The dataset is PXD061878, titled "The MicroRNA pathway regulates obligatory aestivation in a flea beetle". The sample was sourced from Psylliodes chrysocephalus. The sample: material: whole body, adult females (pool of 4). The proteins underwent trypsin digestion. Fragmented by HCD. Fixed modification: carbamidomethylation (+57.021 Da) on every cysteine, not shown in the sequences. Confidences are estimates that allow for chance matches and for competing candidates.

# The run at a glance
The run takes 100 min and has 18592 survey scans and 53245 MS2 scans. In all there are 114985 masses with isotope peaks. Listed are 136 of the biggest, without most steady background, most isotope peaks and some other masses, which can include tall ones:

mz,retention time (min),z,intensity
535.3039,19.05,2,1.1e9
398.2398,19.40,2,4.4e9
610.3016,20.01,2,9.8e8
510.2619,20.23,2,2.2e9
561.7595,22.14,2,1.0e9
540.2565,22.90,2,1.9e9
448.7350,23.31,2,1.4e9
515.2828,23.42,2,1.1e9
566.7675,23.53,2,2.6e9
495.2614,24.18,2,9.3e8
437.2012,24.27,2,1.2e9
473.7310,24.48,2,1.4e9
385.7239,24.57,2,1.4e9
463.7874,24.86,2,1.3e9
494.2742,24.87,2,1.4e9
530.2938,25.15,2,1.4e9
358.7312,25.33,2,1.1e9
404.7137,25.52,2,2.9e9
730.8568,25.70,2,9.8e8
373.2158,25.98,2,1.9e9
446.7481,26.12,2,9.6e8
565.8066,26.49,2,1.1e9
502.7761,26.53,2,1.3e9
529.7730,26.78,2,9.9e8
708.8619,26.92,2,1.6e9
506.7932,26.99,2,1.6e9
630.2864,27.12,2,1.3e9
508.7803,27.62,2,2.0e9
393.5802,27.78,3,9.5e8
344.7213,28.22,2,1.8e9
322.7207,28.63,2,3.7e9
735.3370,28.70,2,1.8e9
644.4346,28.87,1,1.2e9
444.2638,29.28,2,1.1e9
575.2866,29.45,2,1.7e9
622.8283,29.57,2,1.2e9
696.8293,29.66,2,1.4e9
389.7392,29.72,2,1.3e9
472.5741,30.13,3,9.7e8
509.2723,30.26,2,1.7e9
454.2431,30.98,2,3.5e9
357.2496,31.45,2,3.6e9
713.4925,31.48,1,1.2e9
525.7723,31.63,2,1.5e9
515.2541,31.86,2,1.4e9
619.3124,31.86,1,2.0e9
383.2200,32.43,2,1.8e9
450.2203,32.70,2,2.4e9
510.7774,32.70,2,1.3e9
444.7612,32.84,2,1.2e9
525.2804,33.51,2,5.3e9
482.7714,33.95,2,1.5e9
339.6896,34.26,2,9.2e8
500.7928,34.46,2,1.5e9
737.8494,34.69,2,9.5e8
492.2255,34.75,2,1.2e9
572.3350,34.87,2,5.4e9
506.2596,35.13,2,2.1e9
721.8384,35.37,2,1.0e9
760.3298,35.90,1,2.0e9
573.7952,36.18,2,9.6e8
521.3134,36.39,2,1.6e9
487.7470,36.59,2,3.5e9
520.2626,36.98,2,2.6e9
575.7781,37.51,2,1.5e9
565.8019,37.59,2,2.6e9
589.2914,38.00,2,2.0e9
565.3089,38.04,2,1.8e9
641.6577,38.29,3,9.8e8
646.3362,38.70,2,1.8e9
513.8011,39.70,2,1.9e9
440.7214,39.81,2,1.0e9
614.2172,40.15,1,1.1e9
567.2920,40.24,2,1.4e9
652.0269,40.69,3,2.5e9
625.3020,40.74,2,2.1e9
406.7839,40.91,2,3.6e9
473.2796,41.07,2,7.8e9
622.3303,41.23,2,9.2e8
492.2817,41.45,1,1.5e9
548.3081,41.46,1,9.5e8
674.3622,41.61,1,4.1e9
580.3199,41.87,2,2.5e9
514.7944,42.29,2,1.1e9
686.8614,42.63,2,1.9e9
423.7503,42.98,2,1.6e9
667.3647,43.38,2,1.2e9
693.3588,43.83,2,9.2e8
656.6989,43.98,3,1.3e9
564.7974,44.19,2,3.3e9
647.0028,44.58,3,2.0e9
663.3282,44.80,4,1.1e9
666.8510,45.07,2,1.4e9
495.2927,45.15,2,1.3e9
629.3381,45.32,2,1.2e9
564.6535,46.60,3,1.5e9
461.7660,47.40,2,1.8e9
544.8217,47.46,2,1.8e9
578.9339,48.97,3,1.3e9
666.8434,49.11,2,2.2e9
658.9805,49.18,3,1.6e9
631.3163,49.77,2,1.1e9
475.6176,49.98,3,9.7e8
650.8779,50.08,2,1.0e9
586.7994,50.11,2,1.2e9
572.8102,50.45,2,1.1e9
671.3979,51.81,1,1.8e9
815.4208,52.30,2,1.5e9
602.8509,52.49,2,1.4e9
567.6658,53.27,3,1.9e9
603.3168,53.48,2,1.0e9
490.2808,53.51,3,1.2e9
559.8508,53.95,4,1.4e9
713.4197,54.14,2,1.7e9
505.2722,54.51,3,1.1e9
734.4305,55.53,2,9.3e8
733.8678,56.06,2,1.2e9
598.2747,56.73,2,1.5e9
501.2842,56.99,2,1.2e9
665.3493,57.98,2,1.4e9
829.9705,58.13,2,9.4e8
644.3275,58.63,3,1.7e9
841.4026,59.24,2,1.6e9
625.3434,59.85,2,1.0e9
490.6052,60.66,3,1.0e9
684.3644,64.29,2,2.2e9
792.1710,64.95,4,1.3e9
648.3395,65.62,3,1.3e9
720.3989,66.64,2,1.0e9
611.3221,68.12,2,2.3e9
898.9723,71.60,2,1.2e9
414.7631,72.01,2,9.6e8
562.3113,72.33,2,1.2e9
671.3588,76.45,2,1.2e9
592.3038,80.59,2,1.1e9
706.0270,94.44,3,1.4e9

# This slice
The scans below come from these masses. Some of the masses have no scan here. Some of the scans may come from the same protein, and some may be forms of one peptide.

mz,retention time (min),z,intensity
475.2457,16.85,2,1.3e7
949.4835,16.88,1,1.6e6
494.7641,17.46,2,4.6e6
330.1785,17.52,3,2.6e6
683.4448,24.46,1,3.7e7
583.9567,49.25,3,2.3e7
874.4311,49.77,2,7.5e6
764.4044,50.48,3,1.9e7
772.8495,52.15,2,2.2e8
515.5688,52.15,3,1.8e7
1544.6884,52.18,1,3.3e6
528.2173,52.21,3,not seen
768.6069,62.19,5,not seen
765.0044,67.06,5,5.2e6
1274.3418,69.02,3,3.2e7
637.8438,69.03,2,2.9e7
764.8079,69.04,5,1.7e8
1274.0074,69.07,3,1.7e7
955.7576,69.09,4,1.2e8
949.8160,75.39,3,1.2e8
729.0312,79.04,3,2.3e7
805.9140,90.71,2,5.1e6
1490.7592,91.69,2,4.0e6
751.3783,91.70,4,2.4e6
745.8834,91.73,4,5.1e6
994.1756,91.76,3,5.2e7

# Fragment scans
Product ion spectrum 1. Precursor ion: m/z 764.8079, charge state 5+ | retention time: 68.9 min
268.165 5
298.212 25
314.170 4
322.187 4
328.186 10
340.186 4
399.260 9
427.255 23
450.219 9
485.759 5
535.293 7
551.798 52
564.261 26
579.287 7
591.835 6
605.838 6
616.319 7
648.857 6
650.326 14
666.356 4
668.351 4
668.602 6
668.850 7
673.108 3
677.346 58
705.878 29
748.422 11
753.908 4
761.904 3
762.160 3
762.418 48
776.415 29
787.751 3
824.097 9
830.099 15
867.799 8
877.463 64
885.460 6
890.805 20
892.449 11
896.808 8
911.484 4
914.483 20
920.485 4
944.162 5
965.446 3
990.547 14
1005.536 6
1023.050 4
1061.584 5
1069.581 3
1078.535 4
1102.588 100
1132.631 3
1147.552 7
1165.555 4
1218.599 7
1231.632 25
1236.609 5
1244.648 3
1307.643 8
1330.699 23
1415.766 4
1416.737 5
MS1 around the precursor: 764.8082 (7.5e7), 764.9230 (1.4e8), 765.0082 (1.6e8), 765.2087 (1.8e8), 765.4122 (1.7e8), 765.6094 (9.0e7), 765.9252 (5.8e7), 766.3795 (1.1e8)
Peaks accounted for: 450.22 = y4; 564.26 = y5 +N; 677.35 = y6 +L; 776.42 = y7 +V; 877.46 = y8 +T; 990.55 = y9 +I; 1061.58 = y10 +A; 1132.63 = y11 +A; 314.17 = b3 +AEL; 485.76 = b9++; 1069.58 = b10 +V; 535.29 = b10++; 591.84 = b11++ +L; 648.86 = b12++ +N; 705.88 = b13++ +N; 762.42 = b14++ +L; 1023.05 = b19++; 1244.65 = b23++; 830.10 = b23+++; 867.80 = b24+++ +L; 896.81 = b25+++ +S; 920.49 = b26+++ +A; 944.16 = b27+++ +A; 753.91 = b14-NH3++; 340.19 = internal ELP
Suggested sequence: AELPSHVVHVLNNLPTSVHPMSQLSAAITVLNSESK, probability 99%
From: Citrate synthase (PSYICH_LOCUS8557, A0A9P0CYN4)

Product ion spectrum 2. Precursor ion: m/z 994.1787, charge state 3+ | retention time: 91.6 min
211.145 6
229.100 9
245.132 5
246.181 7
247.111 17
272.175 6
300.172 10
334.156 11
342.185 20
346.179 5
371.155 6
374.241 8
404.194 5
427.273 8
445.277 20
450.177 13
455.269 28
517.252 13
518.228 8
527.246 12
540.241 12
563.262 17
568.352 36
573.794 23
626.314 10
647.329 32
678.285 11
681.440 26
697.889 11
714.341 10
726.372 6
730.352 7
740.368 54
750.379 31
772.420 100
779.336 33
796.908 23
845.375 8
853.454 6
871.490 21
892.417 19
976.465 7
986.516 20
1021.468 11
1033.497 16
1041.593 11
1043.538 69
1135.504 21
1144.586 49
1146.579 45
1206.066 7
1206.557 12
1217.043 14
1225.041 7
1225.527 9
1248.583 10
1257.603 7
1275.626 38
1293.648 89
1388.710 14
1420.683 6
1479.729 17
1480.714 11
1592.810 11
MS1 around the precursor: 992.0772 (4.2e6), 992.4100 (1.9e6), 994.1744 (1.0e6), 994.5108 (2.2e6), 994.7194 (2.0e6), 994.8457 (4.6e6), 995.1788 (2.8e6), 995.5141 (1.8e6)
Peaks accounted for: 246.18 = y2 +VK; 374.24 = y3 +Q; 445.28 = y4 +A; 772.42 = y7 +PTE; 871.49 = y8 +V; 986.52 = y9 +D; 1043.54 = y10 +G; 1144.59 = y11 +T; 1275.63 = y12 +M; 1388.71 = y13 +L; 540.24 = b6; 750.38 = b8 +PL; 976.47 = b10 +PE; 1033.50 = b11 +G; 1146.58 = b12 +L; 1293.65 = b13 +F; 1479.73 = b14 +W; 1592.81 = b15 +L; 211.15 = internal PL; 245.13 = internal LM; 272.18 = internal WL-CO; 300.17 = internal WL; 334.16 = internal FW; 346.18 = internal LMT; 527.25 = internal PTEAQ; 626.31 = internal PTEAQV; 730.35 = internal PEGLFW
Suggested sequence: APGGQEPLPEGLFWLLMTGDVPTEAQVK, probability 95%
From: Citrate synthase (PSYICH_LOCUS8557, A0A9P0CYN4)

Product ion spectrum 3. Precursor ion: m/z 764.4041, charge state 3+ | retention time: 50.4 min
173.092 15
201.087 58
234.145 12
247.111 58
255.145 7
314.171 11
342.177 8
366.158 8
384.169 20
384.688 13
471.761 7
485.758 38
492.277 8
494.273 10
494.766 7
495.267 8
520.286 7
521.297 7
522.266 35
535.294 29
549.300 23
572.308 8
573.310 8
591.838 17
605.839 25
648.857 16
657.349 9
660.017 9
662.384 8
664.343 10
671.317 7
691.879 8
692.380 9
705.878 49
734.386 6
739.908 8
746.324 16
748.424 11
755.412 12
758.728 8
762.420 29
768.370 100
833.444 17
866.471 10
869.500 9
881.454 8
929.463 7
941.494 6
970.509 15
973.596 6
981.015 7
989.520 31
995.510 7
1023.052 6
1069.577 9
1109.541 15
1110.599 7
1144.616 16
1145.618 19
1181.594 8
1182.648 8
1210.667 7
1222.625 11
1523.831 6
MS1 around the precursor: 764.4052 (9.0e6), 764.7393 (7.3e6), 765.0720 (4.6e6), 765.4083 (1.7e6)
Against scan 1, this peptide measures about 1528.81 Da lighter. Shared peaks include scan 1's b9++, b10, b10++, b11++, b12++, b13++, b14++ and b19++.
Peaks accounted for: 247.11 = y2 +PM; 384.17 = y3 +H; 671.32 = y6 +TSV; 768.37 = y7 +P; 384.69 = y7++; 881.45 = y8 +L; 1109.54 = y10 +NN; 1222.63 = y11 +L; 989.52 = y18++; 660.02 = y18+++; 201.09 = b2 +AE; 314.17 = b3 +L; 734.39 = b7; 833.44 = b8 +V; 970.51 = b9 +H; 485.76 = b9++; 1069.58 = b10 +V; 535.29 = b10++; 591.84 = b11++ +L; 648.86 = b12++ +N; 705.88 = b13++ +N; 1523.83 = b14 +L; 762.42 = b14++; 1023.05 = b19++; 366.16 = y3-H2O; 981.02 = y18-NH3++; 173.09 = a2; 758.73 = precursor-NH3+++; 342.18 = internal LNN; 520.29 = internal PSHVV; 522.27 = internal PTSVH; 657.35 = internal PSHVVH
Suggested sequence: AELPSHVVHVLNNLPTSVHPM, probability 99%
From: Citrate synthase (PSYICH_LOCUS8557, A0A9P0CYN4)

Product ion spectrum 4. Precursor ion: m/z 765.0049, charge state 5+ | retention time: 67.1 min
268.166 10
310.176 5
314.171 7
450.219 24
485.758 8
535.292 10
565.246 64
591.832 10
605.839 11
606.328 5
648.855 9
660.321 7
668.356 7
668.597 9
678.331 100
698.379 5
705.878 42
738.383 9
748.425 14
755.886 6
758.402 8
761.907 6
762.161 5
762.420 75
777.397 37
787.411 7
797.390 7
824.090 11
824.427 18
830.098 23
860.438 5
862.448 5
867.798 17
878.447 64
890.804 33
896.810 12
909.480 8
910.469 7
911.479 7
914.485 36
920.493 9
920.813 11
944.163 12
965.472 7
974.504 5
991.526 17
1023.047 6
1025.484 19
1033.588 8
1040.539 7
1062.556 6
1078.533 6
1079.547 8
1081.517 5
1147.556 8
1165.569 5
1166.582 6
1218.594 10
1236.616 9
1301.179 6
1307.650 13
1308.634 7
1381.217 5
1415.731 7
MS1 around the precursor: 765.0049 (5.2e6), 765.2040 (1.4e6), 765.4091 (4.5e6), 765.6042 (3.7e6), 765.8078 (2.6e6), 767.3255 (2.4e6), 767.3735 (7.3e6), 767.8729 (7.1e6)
Compared with scan 1, the neutral mass is about 0.99 Da heavier. Shared peaks include scan 1's b14++, b19++, b23+++, b24+++, b25+++, b26+++, b27+++ and y4. Moved by the same mass: scan 1's y5 to 565.25, y6 to 678.33, y7 to 777.40, y8 to 878.45, y9 to 991.53.
Peaks accounted for: 450.22 = y4; 565.25 = y5 +N(deam); 678.33 = y6 +L; 777.40 = y7 +V; 878.45 = y8 +T; 991.53 = y9 +I; 1062.56 = y10 +A; 314.17 = b3 +AEL; 485.76 = b9++; 535.29 = b10++ +V; 591.83 = b11++ +L; 648.86 = b12++ +N; 705.88 = b13++ +N; 762.42 = b14++ +L; 1023.05 = b19++; 758.40 = b21+++ +PM; 787.41 = b22+++ +S; 830.10 = b23+++ +Q; 1301.18 = b24++ +L; 867.80 = b24+++; 896.81 = b25+++ +S; 920.49 = b26+++ +A; 1415.73 = b27++ +A; 944.16 = b27+++; 660.32 = y6-H2O; 860.44 = y8-H2O; 974.50 = y9-NH3
Suggested sequence: AELPSHVVHVLNNLPTSVHPMSQLSAAITVLN(deam)SESK, probability 98%
From: Citrate synthase (PSYICH_LOCUS8557, A0A9P0CYN4)

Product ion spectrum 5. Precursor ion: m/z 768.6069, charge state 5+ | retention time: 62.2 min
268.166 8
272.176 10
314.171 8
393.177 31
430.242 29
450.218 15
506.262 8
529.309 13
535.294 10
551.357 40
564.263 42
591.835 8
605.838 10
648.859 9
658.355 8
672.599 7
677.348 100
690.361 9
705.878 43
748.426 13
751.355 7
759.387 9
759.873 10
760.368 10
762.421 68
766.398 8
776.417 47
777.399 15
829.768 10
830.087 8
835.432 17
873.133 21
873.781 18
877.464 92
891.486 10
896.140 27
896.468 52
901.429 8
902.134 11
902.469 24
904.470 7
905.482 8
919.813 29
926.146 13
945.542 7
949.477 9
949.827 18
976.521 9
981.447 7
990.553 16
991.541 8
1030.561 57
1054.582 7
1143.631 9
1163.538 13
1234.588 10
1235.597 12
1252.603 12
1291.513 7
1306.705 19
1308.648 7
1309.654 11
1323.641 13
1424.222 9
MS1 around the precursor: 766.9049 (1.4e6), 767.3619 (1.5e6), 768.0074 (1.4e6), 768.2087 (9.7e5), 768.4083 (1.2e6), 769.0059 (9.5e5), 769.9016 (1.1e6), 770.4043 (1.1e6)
Peaks accounted for: 450.22 = y4; 564.26 = y5 +N; 677.35 = y6 +L; 776.42 = y7 +V; 877.46 = y8 +T; 990.55 = y9 +I; 896.47 = y17++; 314.17 = b3 +AEL; 535.29 = b10++; 591.84 = b11++ +L; 648.86 = b12++ +N; 705.88 = b13++ +N; 762.42 = b14++ +L; 835.43 = b23+++; 873.13 = b24+++ +L; 902.13 = b25+++ +S; 759.39 = y7-NH3; 658.36 = y13-NH3++; 902.47 = b25+++ isotope
Suggested sequence: AELPSHVVHVLNNLPTSVHPM(ox)SQLSAAITVLNSESK as its M+3 isotope, probability 85%
From: Citrate synthase (PSYICH_LOCUS8557, A0A9P0CYN4)

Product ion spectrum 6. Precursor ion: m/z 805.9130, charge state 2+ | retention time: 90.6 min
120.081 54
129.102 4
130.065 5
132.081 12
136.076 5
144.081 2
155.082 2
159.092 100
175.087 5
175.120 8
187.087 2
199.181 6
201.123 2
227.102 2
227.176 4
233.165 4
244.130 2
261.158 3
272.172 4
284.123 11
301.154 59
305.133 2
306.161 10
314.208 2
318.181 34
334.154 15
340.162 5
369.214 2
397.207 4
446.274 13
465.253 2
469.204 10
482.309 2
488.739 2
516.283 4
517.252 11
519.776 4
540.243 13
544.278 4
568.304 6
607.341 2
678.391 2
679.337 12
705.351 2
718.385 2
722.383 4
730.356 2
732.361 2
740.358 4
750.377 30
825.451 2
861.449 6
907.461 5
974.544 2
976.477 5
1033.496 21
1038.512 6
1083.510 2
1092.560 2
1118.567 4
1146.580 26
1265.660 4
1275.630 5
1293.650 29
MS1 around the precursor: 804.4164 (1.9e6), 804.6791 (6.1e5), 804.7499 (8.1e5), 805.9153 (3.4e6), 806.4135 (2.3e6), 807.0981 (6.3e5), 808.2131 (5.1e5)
Compared with scan 2, the neutral mass is about 1369.70 Da lighter. Shared peaks include scan 2's b6, b8, b10, b11, b12 and b13.
Peaks accounted for: 318.18 = y2 +WL; 465.25 = y3 +F; 861.45 = y7; 974.54 = y8 +L; 540.24 = b6; 750.38 = b8 +PL; 976.48 = b10 +PE; 1033.50 = b11 +G; 1146.58 = b12 +L; 1293.65 = b13 +F; 732.36 = b8-H2O; 1275.63 = b13-H2O; 722.38 = a8; 1265.66 = a13; 155.08 = internal PG; 227.10 = internal EP; 233.17 = internal LF-CO; 261.16 = internal LF; 284.12 = internal PEG; 306.16 = internal FW-CO; 334.15 = internal FW; 340.16 = internal PGGQ; 397.21 = internal LPEG; 469.20 = internal PGGQE; 544.28 = internal PEGLF; 607.34 = internal PLPEGL; 730.36 = internal PEGLFW; 120.08 = Imm-F; 159.09 = Imm-W
Suggested sequence: APGGQEPLPEGLFWL, probability 98%
From: Citrate synthase (PSYICH_LOCUS8557, A0A9P0CYN4)

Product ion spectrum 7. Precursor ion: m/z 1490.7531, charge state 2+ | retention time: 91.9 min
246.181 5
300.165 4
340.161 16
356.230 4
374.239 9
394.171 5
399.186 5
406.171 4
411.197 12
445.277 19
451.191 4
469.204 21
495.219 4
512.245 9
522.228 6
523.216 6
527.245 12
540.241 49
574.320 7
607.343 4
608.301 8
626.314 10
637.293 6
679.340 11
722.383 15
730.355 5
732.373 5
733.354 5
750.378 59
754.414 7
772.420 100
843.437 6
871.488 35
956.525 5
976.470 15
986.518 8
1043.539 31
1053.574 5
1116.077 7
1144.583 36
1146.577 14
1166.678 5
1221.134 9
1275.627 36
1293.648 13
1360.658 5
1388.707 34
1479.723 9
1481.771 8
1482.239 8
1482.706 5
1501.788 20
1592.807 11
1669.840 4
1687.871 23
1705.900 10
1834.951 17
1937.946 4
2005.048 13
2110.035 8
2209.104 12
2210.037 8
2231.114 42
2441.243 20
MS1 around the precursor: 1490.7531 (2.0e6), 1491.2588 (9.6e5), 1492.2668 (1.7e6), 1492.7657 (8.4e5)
Same neutral mass as scan 2, in a different charge state and at about the same time. The peaks in common include scan 2's y4, y7, y8, y9, y10, y11, y12 and y13.
Peaks accounted for: 246.18 = y2 +VK; 374.24 = y3 +Q; 445.28 = y4 +A; 574.32 = y5 +E; 772.42 = y7 +PT; 871.49 = y8 +V; 986.52 = y9 +D; 1043.54 = y10 +G; 1144.58 = y11 +T; 1275.63 = y12 +M; 1388.71 = y13 +L; 1501.79 = y14 +L; 1687.87 = y15 +W; 1834.95 = y16 +F; 2005.05 = y18 +GL; 2231.11 = y20 +PE; 1116.08 = y20++; 1221.13 = y22++ +PL; 411.20 = b5; 540.24 = b6 +E; 637.29 = b7 +P; 750.38 = b8 +L; 976.47 = b10 +PE; 1146.58 = b12 +GL; 1293.65 = b13 +F; 1479.72 = b14 +W; 1592.81 = b15 +L; 1705.90 = b16 +L; 2110.04 = b20; 2209.10 = b21 +V; 356.23 = y3-H2O; 754.41 = y7-H2O; 394.17 = b5-NH3; 522.23 = b6-H2O; 523.22 = b6-NH3; 732.37 = b8-H2O; 733.35 = b8-NH3; 512.25 = a6; 722.38 = a8; 1481.77 = precursor-H2O++; 1482.24 = precursor-NH3++; 340.16 = internal PGGQ; 399.19 = internal PTEA; 469.20 = internal PGGQE; 527.25 = internal PTEAQ; 607.34 = internal PLPEGL; 626.31 = internal PTEAQV; 730.36 = internal PEGLFW
Suggested sequence: APGGQEPLPEGLFWLLMTGDVPTEAQVK, probability 90%
From: Citrate synthase (PSYICH_LOCUS8557, A0A9P0CYN4)

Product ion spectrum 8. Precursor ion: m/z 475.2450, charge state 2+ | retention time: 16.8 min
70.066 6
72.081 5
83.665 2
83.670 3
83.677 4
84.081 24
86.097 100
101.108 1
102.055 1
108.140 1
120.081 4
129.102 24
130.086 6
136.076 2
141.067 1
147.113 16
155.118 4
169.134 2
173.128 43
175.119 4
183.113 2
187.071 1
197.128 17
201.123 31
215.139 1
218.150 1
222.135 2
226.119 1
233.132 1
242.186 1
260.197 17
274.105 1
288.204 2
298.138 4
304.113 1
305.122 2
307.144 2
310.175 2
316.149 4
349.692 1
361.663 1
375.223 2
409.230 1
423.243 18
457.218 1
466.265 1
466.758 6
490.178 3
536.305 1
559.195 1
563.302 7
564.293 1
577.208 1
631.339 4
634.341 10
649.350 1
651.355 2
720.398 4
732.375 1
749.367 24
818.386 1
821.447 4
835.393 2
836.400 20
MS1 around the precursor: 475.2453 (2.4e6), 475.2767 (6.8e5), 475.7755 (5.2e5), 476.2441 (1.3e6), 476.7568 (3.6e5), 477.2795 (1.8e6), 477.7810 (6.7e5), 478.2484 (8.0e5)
Peaks accounted for: 147.11 = y1 +K; 260.20 = y2 +L; 375.22 = y3 +D; 563.30 = y5 +ST; 634.34 = y6 +A; 749.37 = y7 +D; 836.40 = y8 +S; 201.12 = b2 +LS; 316.15 = b3 +D; 129.10 = y1-H2O; 130.09 = y1-NH3; 242.19 = y2-H2O; 818.39 = y8-H2O; 183.11 = b2-H2O; 298.14 = b3-H2O; 173.13 = a2; 187.07 = internal DA; 274.11 = internal SDA; 304.11 = internal STD; 84.08 = Imm-K-NH3; 86.10 = Imm-L/I; 101.11 = Imm-K
Suggested sequence: LSDASTDLK, probability 99%
From: Citrate synthase (PSYICH_LOCUS8557, A0A9P0CYN4)

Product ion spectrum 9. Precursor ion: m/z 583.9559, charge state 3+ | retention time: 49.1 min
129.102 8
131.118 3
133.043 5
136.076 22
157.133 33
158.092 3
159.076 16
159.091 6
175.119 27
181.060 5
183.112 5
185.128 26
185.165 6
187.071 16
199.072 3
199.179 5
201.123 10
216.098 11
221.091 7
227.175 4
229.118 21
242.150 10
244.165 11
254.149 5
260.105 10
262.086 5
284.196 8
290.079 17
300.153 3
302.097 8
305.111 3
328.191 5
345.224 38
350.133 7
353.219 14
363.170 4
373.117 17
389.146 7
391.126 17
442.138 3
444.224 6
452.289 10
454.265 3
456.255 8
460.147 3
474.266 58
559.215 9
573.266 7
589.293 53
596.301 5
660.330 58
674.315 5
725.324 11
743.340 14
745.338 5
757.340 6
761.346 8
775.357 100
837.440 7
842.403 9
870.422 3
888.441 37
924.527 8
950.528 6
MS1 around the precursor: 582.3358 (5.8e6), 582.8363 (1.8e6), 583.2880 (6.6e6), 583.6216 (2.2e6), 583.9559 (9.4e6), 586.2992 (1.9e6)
Peaks accounted for: 175.12 = y1 +R; 345.22 = y3 +GI; 474.27 = y4 +E; 589.29 = y5 +D; 660.33 = y6 +A; 775.36 = y7 +D; 888.44 = y8 +L; 185.13 = b2 +AL; 284.20 = b3 +V; 444.22 = b4 +C; 573.27 = b5 +E; 674.32 = b6 +T; 761.35 = b7 +S; 158.09 = y1-NH3; 456.26 = y4-H2O; 757.34 = y7-H2O; 870.42 = y8-H2O; 743.34 = b7-H2O; 842.40 = b8-H2O; 157.13 = a2; 159.08 = internal DA-CO; 187.07 = internal DA; 201.12 = internal LD-CO; 229.12 = internal LD; 260.11 = internal VC; 262.09 = internal CE-CO; 290.08 = internal CE; 300.15 = internal LDA; 302.10 = internal DAD; 373.12 = internal CET-H2O; 389.15 = internal VCE; 391.13 = internal CET; 133.04 = Imm-C(cam)
Suggested sequence: ALVCETSVLDADEGIR as its M+2 isotope, probability 99%
From: Citrate synthase (PSYICH_LOCUS8557, A0A9P0CYN4)

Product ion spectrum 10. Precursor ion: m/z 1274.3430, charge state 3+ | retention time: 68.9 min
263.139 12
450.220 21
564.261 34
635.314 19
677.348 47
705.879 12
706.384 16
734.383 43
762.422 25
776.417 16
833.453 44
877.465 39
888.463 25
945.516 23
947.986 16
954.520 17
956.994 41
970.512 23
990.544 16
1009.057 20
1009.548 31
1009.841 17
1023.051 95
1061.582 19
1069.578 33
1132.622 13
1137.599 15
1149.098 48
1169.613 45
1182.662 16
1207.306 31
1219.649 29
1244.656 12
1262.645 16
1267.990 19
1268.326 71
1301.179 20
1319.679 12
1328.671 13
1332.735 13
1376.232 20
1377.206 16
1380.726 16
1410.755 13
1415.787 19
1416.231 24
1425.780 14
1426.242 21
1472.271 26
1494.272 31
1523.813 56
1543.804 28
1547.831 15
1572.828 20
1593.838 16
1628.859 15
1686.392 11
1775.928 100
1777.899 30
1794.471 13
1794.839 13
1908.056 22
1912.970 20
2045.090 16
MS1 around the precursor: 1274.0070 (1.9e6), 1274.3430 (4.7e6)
Peaks accounted for: 450.22 = y4; 564.26 = y5 +N; 677.35 = y6 +L; 776.42 = y7 +V; 877.47 = y8 +T; 990.54 = y9 +I; 1061.58 = y10 +A; 1132.62 = y11 +A; 1219.65 = y12 +S; 1332.74 = y13 +L; 1547.83 = y15 +SQ; 1775.93 = y17 +PM; 888.46 = y17++; 1912.97 = y18 +H; 956.99 = y18++; 1149.10 = y22++; 1262.65 = y24++ +NL; 1319.68 = y25++ +N; 1376.23 = y26++ +L; 1494.27 = y28++ +HV; 1543.80 = y29++ +V; 1169.61 = y33+++; 1207.31 = y34+++ +L; 635.31 = b6; 734.38 = b7 +V; 833.45 = b8 +V; 970.51 = b9 +H; 1069.58 = b10 +V; 1182.66 = b11 +L; 1410.76 = b13 +NN; 705.88 = b13++; 1523.81 = b14 +L; 762.42 = b14++; 1908.06 = b18; 954.52 = b18++; 2045.09 = b19 +H; 1023.05 = b19++; 1244.66 = b23++; 1301.18 = b24++ +L; 1472.27 = b28++; 1628.86 = b31++ +TVL; 947.99 = y18-H2O++; 945.52 = b18-H2O++; 706.38 = a7; 1267.99 = precursor-H2O+++; 1268.33 = precursor-NH3+++
Suggested sequence: AELPSHVVHVLNNLPTSVHPMSQLSAAITVLNSESK as its M+1 isotope, probability 99%
From: Citrate synthase (PSYICH_LOCUS8557, A0A9P0CYN4)

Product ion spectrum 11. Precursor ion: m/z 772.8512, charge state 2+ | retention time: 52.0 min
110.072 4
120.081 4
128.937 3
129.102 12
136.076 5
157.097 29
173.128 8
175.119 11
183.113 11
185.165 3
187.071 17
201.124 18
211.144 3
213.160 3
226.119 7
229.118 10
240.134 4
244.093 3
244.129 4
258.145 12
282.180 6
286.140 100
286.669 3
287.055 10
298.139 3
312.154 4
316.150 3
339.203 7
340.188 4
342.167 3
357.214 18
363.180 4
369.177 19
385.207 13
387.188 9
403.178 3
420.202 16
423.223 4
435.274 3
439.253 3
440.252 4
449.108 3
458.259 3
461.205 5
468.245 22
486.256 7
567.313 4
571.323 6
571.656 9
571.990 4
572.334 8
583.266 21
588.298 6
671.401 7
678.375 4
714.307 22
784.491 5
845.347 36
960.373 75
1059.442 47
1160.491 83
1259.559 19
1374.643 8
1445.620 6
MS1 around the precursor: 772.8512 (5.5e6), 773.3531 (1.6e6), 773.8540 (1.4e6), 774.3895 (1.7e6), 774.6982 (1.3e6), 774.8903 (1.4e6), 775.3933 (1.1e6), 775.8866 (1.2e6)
Peaks accounted for: 175.12 = y1 +R; 363.18 = y3 +GM; 420.20 = y4 +G; 583.27 = y5 +Y; 714.31 = y6 +M; 845.35 = y7 +M; 960.37 = y8 +D; 1059.44 = y9 +V; 1160.49 = y10 +T; 1259.56 = y11 +V; 1445.62 = y13 +GE; 157.10 = b2 +VG; 286.14 = b3 +E; 385.21 = b4 +V; 486.26 = b5 +T; 403.18 = y4-NH3; 468.25 = b5-H2O; 567.31 = b6-H2O; 129.10 = a2; 258.15 = a3; 357.21 = a4; 458.26 = a5; 173.13 = internal VT-CO; 183.11 = internal VT-H2O; 187.07 = internal GE; 201.12 = internal VT; 229.12 = internal EV; 298.14 = internal TVD-H2O; 316.15 = internal TVD; 387.19 = internal GEVT; 136.08 = Imm-Y
Suggested sequence: VGEVTVDMMYGGMR, probability 99%
From: Citrate synthase (PSYICH_LOCUS8557, A0A9P0CYN4)

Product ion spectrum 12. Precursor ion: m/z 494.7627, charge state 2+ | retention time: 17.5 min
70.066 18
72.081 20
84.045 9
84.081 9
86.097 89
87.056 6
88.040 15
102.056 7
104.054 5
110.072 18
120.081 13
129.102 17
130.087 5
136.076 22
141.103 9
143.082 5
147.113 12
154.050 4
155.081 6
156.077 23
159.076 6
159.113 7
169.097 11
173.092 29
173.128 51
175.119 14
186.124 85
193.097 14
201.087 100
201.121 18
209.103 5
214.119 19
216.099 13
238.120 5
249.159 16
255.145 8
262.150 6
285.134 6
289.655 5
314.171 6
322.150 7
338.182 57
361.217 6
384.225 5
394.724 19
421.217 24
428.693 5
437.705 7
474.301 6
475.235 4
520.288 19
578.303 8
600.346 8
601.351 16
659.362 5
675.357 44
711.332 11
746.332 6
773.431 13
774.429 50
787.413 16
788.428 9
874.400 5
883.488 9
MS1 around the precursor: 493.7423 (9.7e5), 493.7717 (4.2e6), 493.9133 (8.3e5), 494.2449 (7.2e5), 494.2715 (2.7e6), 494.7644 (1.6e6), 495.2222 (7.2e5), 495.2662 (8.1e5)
Against scan 3, this peptide measures about 1302.68 Da lighter. Shared peaks include scan 3's b2 and b3. Moved by the same mass, divided by the ion's charge: scan 3's y18++ to 338.18 (y6++ here).
Peaks accounted for: 156.08 = y1 +H; 255.15 = y2 +V; 578.30 = y5 +SHV; 289.66 = y5++; 675.36 = y6 +P; 338.18 = y6++; 394.72 = y7++ +L; 201.09 = b2 +AE; 314.17 = b3 +L; 173.09 = a2; 322.15 = internal PSH; 421.22 = internal PSHV; 520.29 = internal PSHVV; 70.07 = Imm-P; 72.08 = Imm-V; 84.05 = Imm-E-H2O; 86.10 = Imm-L/I; 102.06 = Imm-E; 110.07 = Imm-H
Suggested sequence: AELPSHVVH, probability 95%
From: Citrate synthase (PSYICH_LOCUS8557, A0A9P0CYN4)

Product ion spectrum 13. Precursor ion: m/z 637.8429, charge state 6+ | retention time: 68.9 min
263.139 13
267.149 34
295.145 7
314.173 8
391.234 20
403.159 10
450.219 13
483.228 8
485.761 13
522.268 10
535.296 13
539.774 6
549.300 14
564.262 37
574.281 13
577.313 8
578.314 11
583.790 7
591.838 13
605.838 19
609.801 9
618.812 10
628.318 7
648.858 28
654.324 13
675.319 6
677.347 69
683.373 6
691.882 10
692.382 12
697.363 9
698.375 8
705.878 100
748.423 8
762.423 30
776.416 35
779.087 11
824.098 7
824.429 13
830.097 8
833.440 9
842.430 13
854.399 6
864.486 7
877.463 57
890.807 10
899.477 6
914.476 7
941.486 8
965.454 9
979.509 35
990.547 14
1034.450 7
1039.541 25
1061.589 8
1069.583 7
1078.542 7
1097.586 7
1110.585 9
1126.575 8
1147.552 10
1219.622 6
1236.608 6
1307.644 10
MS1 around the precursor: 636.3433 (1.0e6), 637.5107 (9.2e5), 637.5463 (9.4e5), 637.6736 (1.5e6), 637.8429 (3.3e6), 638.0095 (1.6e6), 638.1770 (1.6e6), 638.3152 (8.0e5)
Peaks accounted for: 450.22 = y4; 564.26 = y5 +N; 677.35 = y6 +L; 776.42 = y7 +V; 877.46 = y8 +T; 990.55 = y9 +I; 1061.59 = y10 +A; 314.17 = b3 +AEL; 485.76 = b9++; 1069.58 = b10 +V; 535.30 = b10++; 591.84 = b11++ +L; 648.86 = b12++ +N; 705.88 = b13++ +N; 762.42 = b14++ +L; 830.10 = b23+++; 697.36 = b13-NH3++; 522.27 = internal PTSVH
Suggested sequence: AELPSHVVHVLNNLPTSVHPMSQLSAAITVLNSESK as its M+2 isotope, probability 90%
From: Citrate synthase (PSYICH_LOCUS8557, A0A9P0CYN4)

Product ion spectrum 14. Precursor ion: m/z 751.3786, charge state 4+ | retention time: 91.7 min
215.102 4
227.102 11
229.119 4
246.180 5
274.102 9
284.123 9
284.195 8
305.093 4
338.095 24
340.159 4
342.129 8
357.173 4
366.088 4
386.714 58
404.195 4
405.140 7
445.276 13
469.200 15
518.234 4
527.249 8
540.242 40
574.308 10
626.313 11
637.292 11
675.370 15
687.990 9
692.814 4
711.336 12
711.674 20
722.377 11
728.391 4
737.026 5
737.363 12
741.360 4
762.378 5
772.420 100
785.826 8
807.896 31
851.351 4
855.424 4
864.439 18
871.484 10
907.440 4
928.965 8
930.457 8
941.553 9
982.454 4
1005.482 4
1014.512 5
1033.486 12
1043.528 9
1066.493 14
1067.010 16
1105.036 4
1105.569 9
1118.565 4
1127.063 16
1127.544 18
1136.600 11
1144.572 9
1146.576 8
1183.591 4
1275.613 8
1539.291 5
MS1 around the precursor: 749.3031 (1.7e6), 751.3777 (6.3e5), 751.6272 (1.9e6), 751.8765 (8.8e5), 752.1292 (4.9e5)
Peaks accounted for: none
Suggested sequence: no peptide assigned

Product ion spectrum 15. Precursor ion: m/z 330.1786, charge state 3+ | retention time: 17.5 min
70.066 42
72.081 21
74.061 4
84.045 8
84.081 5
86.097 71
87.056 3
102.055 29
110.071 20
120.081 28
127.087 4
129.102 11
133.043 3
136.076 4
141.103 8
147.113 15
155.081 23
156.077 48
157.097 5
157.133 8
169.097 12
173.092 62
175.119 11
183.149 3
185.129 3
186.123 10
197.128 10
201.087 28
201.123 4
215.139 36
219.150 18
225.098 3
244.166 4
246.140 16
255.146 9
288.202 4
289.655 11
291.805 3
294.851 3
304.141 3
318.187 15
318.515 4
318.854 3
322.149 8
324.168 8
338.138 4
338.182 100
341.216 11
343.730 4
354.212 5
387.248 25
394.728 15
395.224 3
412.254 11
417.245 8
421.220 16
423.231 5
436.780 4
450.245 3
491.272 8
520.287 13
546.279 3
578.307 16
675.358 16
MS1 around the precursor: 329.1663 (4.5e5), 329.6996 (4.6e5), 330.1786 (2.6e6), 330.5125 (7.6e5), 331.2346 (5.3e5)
The same neutral mass as scan 12, in a different charge state and at about the same time. The peaks in common include that scan's b2, y1, y2, y5, y5++, y6, y6++ and y7++.
Peaks accounted for: 156.08 = y1 +H; 255.15 = y2 +V; 354.21 = y3 +V; 491.27 = y4 +H; 246.14 = y4++; 578.31 = y5 +S; 289.66 = y5++; 675.36 = y6 +P; 338.18 = y6++; 394.73 = y7++ +L; 201.09 = b2 +AE; 450.25 = y8-H2O++; 173.09 = a2; 225.10 = internal SH; 304.14 = internal PSH-H2O; 322.15 = internal PSH; 324.17 = internal SHV; 421.22 = internal PSHV; 520.29 = internal PSHVV; 70.07 = Imm-P; 72.08 = Imm-V; 84.05 = Imm-E-H2O; 86.10 = Imm-L/I; 102.06 = Imm-E; 110.07 = Imm-H
Suggested sequence: AELPSHVVH, probability 99%
From: Citrate synthase (PSYICH_LOCUS8557, A0A9P0CYN4)

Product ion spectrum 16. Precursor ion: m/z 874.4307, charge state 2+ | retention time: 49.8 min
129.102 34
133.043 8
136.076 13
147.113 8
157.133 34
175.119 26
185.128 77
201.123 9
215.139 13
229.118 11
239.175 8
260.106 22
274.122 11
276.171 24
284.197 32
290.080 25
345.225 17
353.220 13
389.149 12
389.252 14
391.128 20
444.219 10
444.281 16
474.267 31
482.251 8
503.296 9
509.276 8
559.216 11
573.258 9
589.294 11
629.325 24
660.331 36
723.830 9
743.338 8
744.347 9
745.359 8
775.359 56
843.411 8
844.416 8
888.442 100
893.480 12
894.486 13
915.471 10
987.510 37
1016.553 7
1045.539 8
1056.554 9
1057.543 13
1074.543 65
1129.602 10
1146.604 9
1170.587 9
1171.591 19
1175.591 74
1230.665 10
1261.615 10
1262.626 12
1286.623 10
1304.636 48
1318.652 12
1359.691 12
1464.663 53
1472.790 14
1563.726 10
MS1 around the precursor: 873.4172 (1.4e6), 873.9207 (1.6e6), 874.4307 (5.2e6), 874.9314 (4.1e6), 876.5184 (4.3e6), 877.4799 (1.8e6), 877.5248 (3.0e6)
Peaks accounted for: 175.12 = y1 +R; 345.23 = y3 +GI; 474.27 = y4 +E; 589.29 = y5 +D; 660.33 = y6 +A; 775.36 = y7 +D; 888.44 = y8 +L; 987.51 = y9 +V; 1074.54 = y10 +S; 1175.59 = y11 +T; 1304.64 = y12 +E; 1464.66 = y13 +C; 1563.73 = y14 +V; 185.13 = b2 +AL; 284.20 = b3 +V; 1286.62 = y12-H2O; 723.83 = y13-H2O++; 743.34 = b7-H2O; 157.13 = a2; 201.12 = internal LD-CO; 229.12 = internal LD; 260.11 = internal VC; 290.08 = internal CE; 389.15 = internal VCE; 391.13 = internal CET; 133.04 = Imm-C(cam)
Suggested sequence: ALVCETSVLDADEGIR, probability 99%
From: Citrate synthase (PSYICH_LOCUS8557, A0A9P0CYN4)
Probable co-eluting peptide: FKIETTIDLNEPLSK, charge 2, m/z 874.48; its peaks: 147.11 = y1; 276.17 = b2; 389.25 = b3; 444.28 = y4; 1230.67 = y11; 1472.79 = y13

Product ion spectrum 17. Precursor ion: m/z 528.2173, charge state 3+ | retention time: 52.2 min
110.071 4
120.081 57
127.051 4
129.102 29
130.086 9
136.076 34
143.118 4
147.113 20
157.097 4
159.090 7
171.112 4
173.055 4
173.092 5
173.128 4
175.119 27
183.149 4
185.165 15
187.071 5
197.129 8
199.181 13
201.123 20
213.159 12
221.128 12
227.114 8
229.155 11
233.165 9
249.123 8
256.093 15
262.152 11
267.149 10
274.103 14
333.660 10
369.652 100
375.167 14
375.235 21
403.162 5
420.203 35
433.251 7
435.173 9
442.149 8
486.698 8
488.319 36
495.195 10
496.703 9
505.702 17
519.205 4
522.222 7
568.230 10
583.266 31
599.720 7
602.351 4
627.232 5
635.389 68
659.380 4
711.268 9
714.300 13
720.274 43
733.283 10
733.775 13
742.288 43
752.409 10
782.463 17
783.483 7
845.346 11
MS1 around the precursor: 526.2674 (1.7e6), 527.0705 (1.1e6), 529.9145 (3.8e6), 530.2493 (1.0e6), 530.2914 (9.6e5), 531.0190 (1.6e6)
Against scan 11, the neutral mass is about 37.94 Da heavier. Recurring here: that scan's b2, y1, y4, y5, y6 and y7.
Peaks accounted for: 175.12 = y1 +R; 420.20 = y4 +GGM; 583.27 = y5 +Y; 714.30 = y6 +M; 845.35 = y7 +M; 599.72 = y10++ +TVD(ca); 742.29 = y13++ +GEV; 495.20 = y13+++; 157.10 = b2 +VG; 733.28 = y13-H2O++; 733.78 = y13-NH3++; 129.10 = a2; 136.08 = Imm-Y
Suggested sequence: VGEVTVDMMYGGMR, carrying a calcium ion in place of two protons (+37.947 Da) at an undetermined site, probability 90%
From: Citrate synthase (PSYICH_LOCUS8557, A0A9P0CYN4)

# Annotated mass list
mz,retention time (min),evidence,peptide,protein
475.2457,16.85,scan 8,LSDASTDLK,Citrate synthase (A0A9P0CYN4)
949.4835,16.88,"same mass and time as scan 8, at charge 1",LSDASTDLK,Citrate synthase (A0A9P0CYN4)
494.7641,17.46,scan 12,AELPSHVVH,Citrate synthase (A0A9P0CYN4)
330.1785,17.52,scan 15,AELPSHVVH,Citrate synthase (A0A9P0CYN4)
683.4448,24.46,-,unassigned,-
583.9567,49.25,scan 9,ALVCETSVLDADEGIR as its M+2 isotope,Citrate synthase (A0A9P0CYN4)
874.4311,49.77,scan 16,ALVCETSVLDADEGIR,Citrate synthase (A0A9P0CYN4)
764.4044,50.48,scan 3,AELPSHVVHVLNNLPTSVHPM,Citrate synthase (A0A9P0CYN4)
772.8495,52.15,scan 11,VGEVTVDMMYGGMR,Citrate synthase (A0A9P0CYN4)
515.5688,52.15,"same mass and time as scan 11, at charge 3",VGEVTVDMMYGGMR,Citrate synthase (A0A9P0CYN4)
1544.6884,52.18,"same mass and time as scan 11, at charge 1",VGEVTVDMMYGGMR,Citrate synthase (A0A9P0CYN4)
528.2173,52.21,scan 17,"VGEVTVDMMYGGMR and a calcium ion in place of two protons (+37.947 Da), position not fixed by the fragments",Citrate synthase (A0A9P0CYN4)
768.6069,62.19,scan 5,AELPSHVVHVLNNLPTSVHPM(ox)SQLSAAITVLNSESK as its M+3 isotope,Citrate synthase (A0A9P0CYN4)
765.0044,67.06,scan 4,AELPSHVVHVLNNLPTSVHPMSQLSAAITVLN(deam)SESK,Citrate synthase (A0A9P0CYN4)
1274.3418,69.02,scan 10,AELPSHVVHVLNNLPTSVHPMSQLSAAITVLNSESK as its M+1 isotope,Citrate synthase (A0A9P0CYN4)
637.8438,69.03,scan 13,AELPSHVVHVLNNLPTSVHPMSQLSAAITVLNSESK as its M+2 isotope,Citrate synthase (A0A9P0CYN4)
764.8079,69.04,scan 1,AELPSHVVHVLNNLPTSVHPMSQLSAAITVLNSESK,Citrate synthase (A0A9P0CYN4)
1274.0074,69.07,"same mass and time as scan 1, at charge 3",AELPSHVVHVLNNLPTSVHPMSQLSAAITVLNSESK,Citrate synthase (A0A9P0CYN4)
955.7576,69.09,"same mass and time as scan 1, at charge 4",AELPSHVVHVLNNLPTSVHPMSQLSAAITVLNSESK,Citrate synthase (A0A9P0CYN4)
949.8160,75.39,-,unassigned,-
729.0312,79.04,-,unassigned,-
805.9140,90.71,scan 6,APGGQEPLPEGLFWL,Citrate synthase (A0A9P0CYN4)
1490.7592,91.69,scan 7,APGGQEPLPEGLFWLLMTGDVPTEAQVK,Citrate synthase (A0A9P0CYN4)
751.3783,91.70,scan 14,unassigned,-
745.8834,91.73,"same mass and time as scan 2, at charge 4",APGGQEPLPEGLFWLLMTGDVPTEAQVK,Citrate synthase (A0A9P0CYN4)
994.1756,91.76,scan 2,APGGQEPLPEGLFWLLMTGDVPTEAQVK,Citrate synthase (A0A9P0CYN4)

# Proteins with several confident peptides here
- Scans 1, 2, 3, 4, 5, 6, 7, 8, 9, 10, 11, 12, 13, 15, 16 and 17: 8 peptides of Citrate synthase (PSYICH_LOCUS8557, A0A9P0CYN4). These scans cover residues 29-37, 63-76, 80-95, 111-138 and 148-183 of its 467 residues.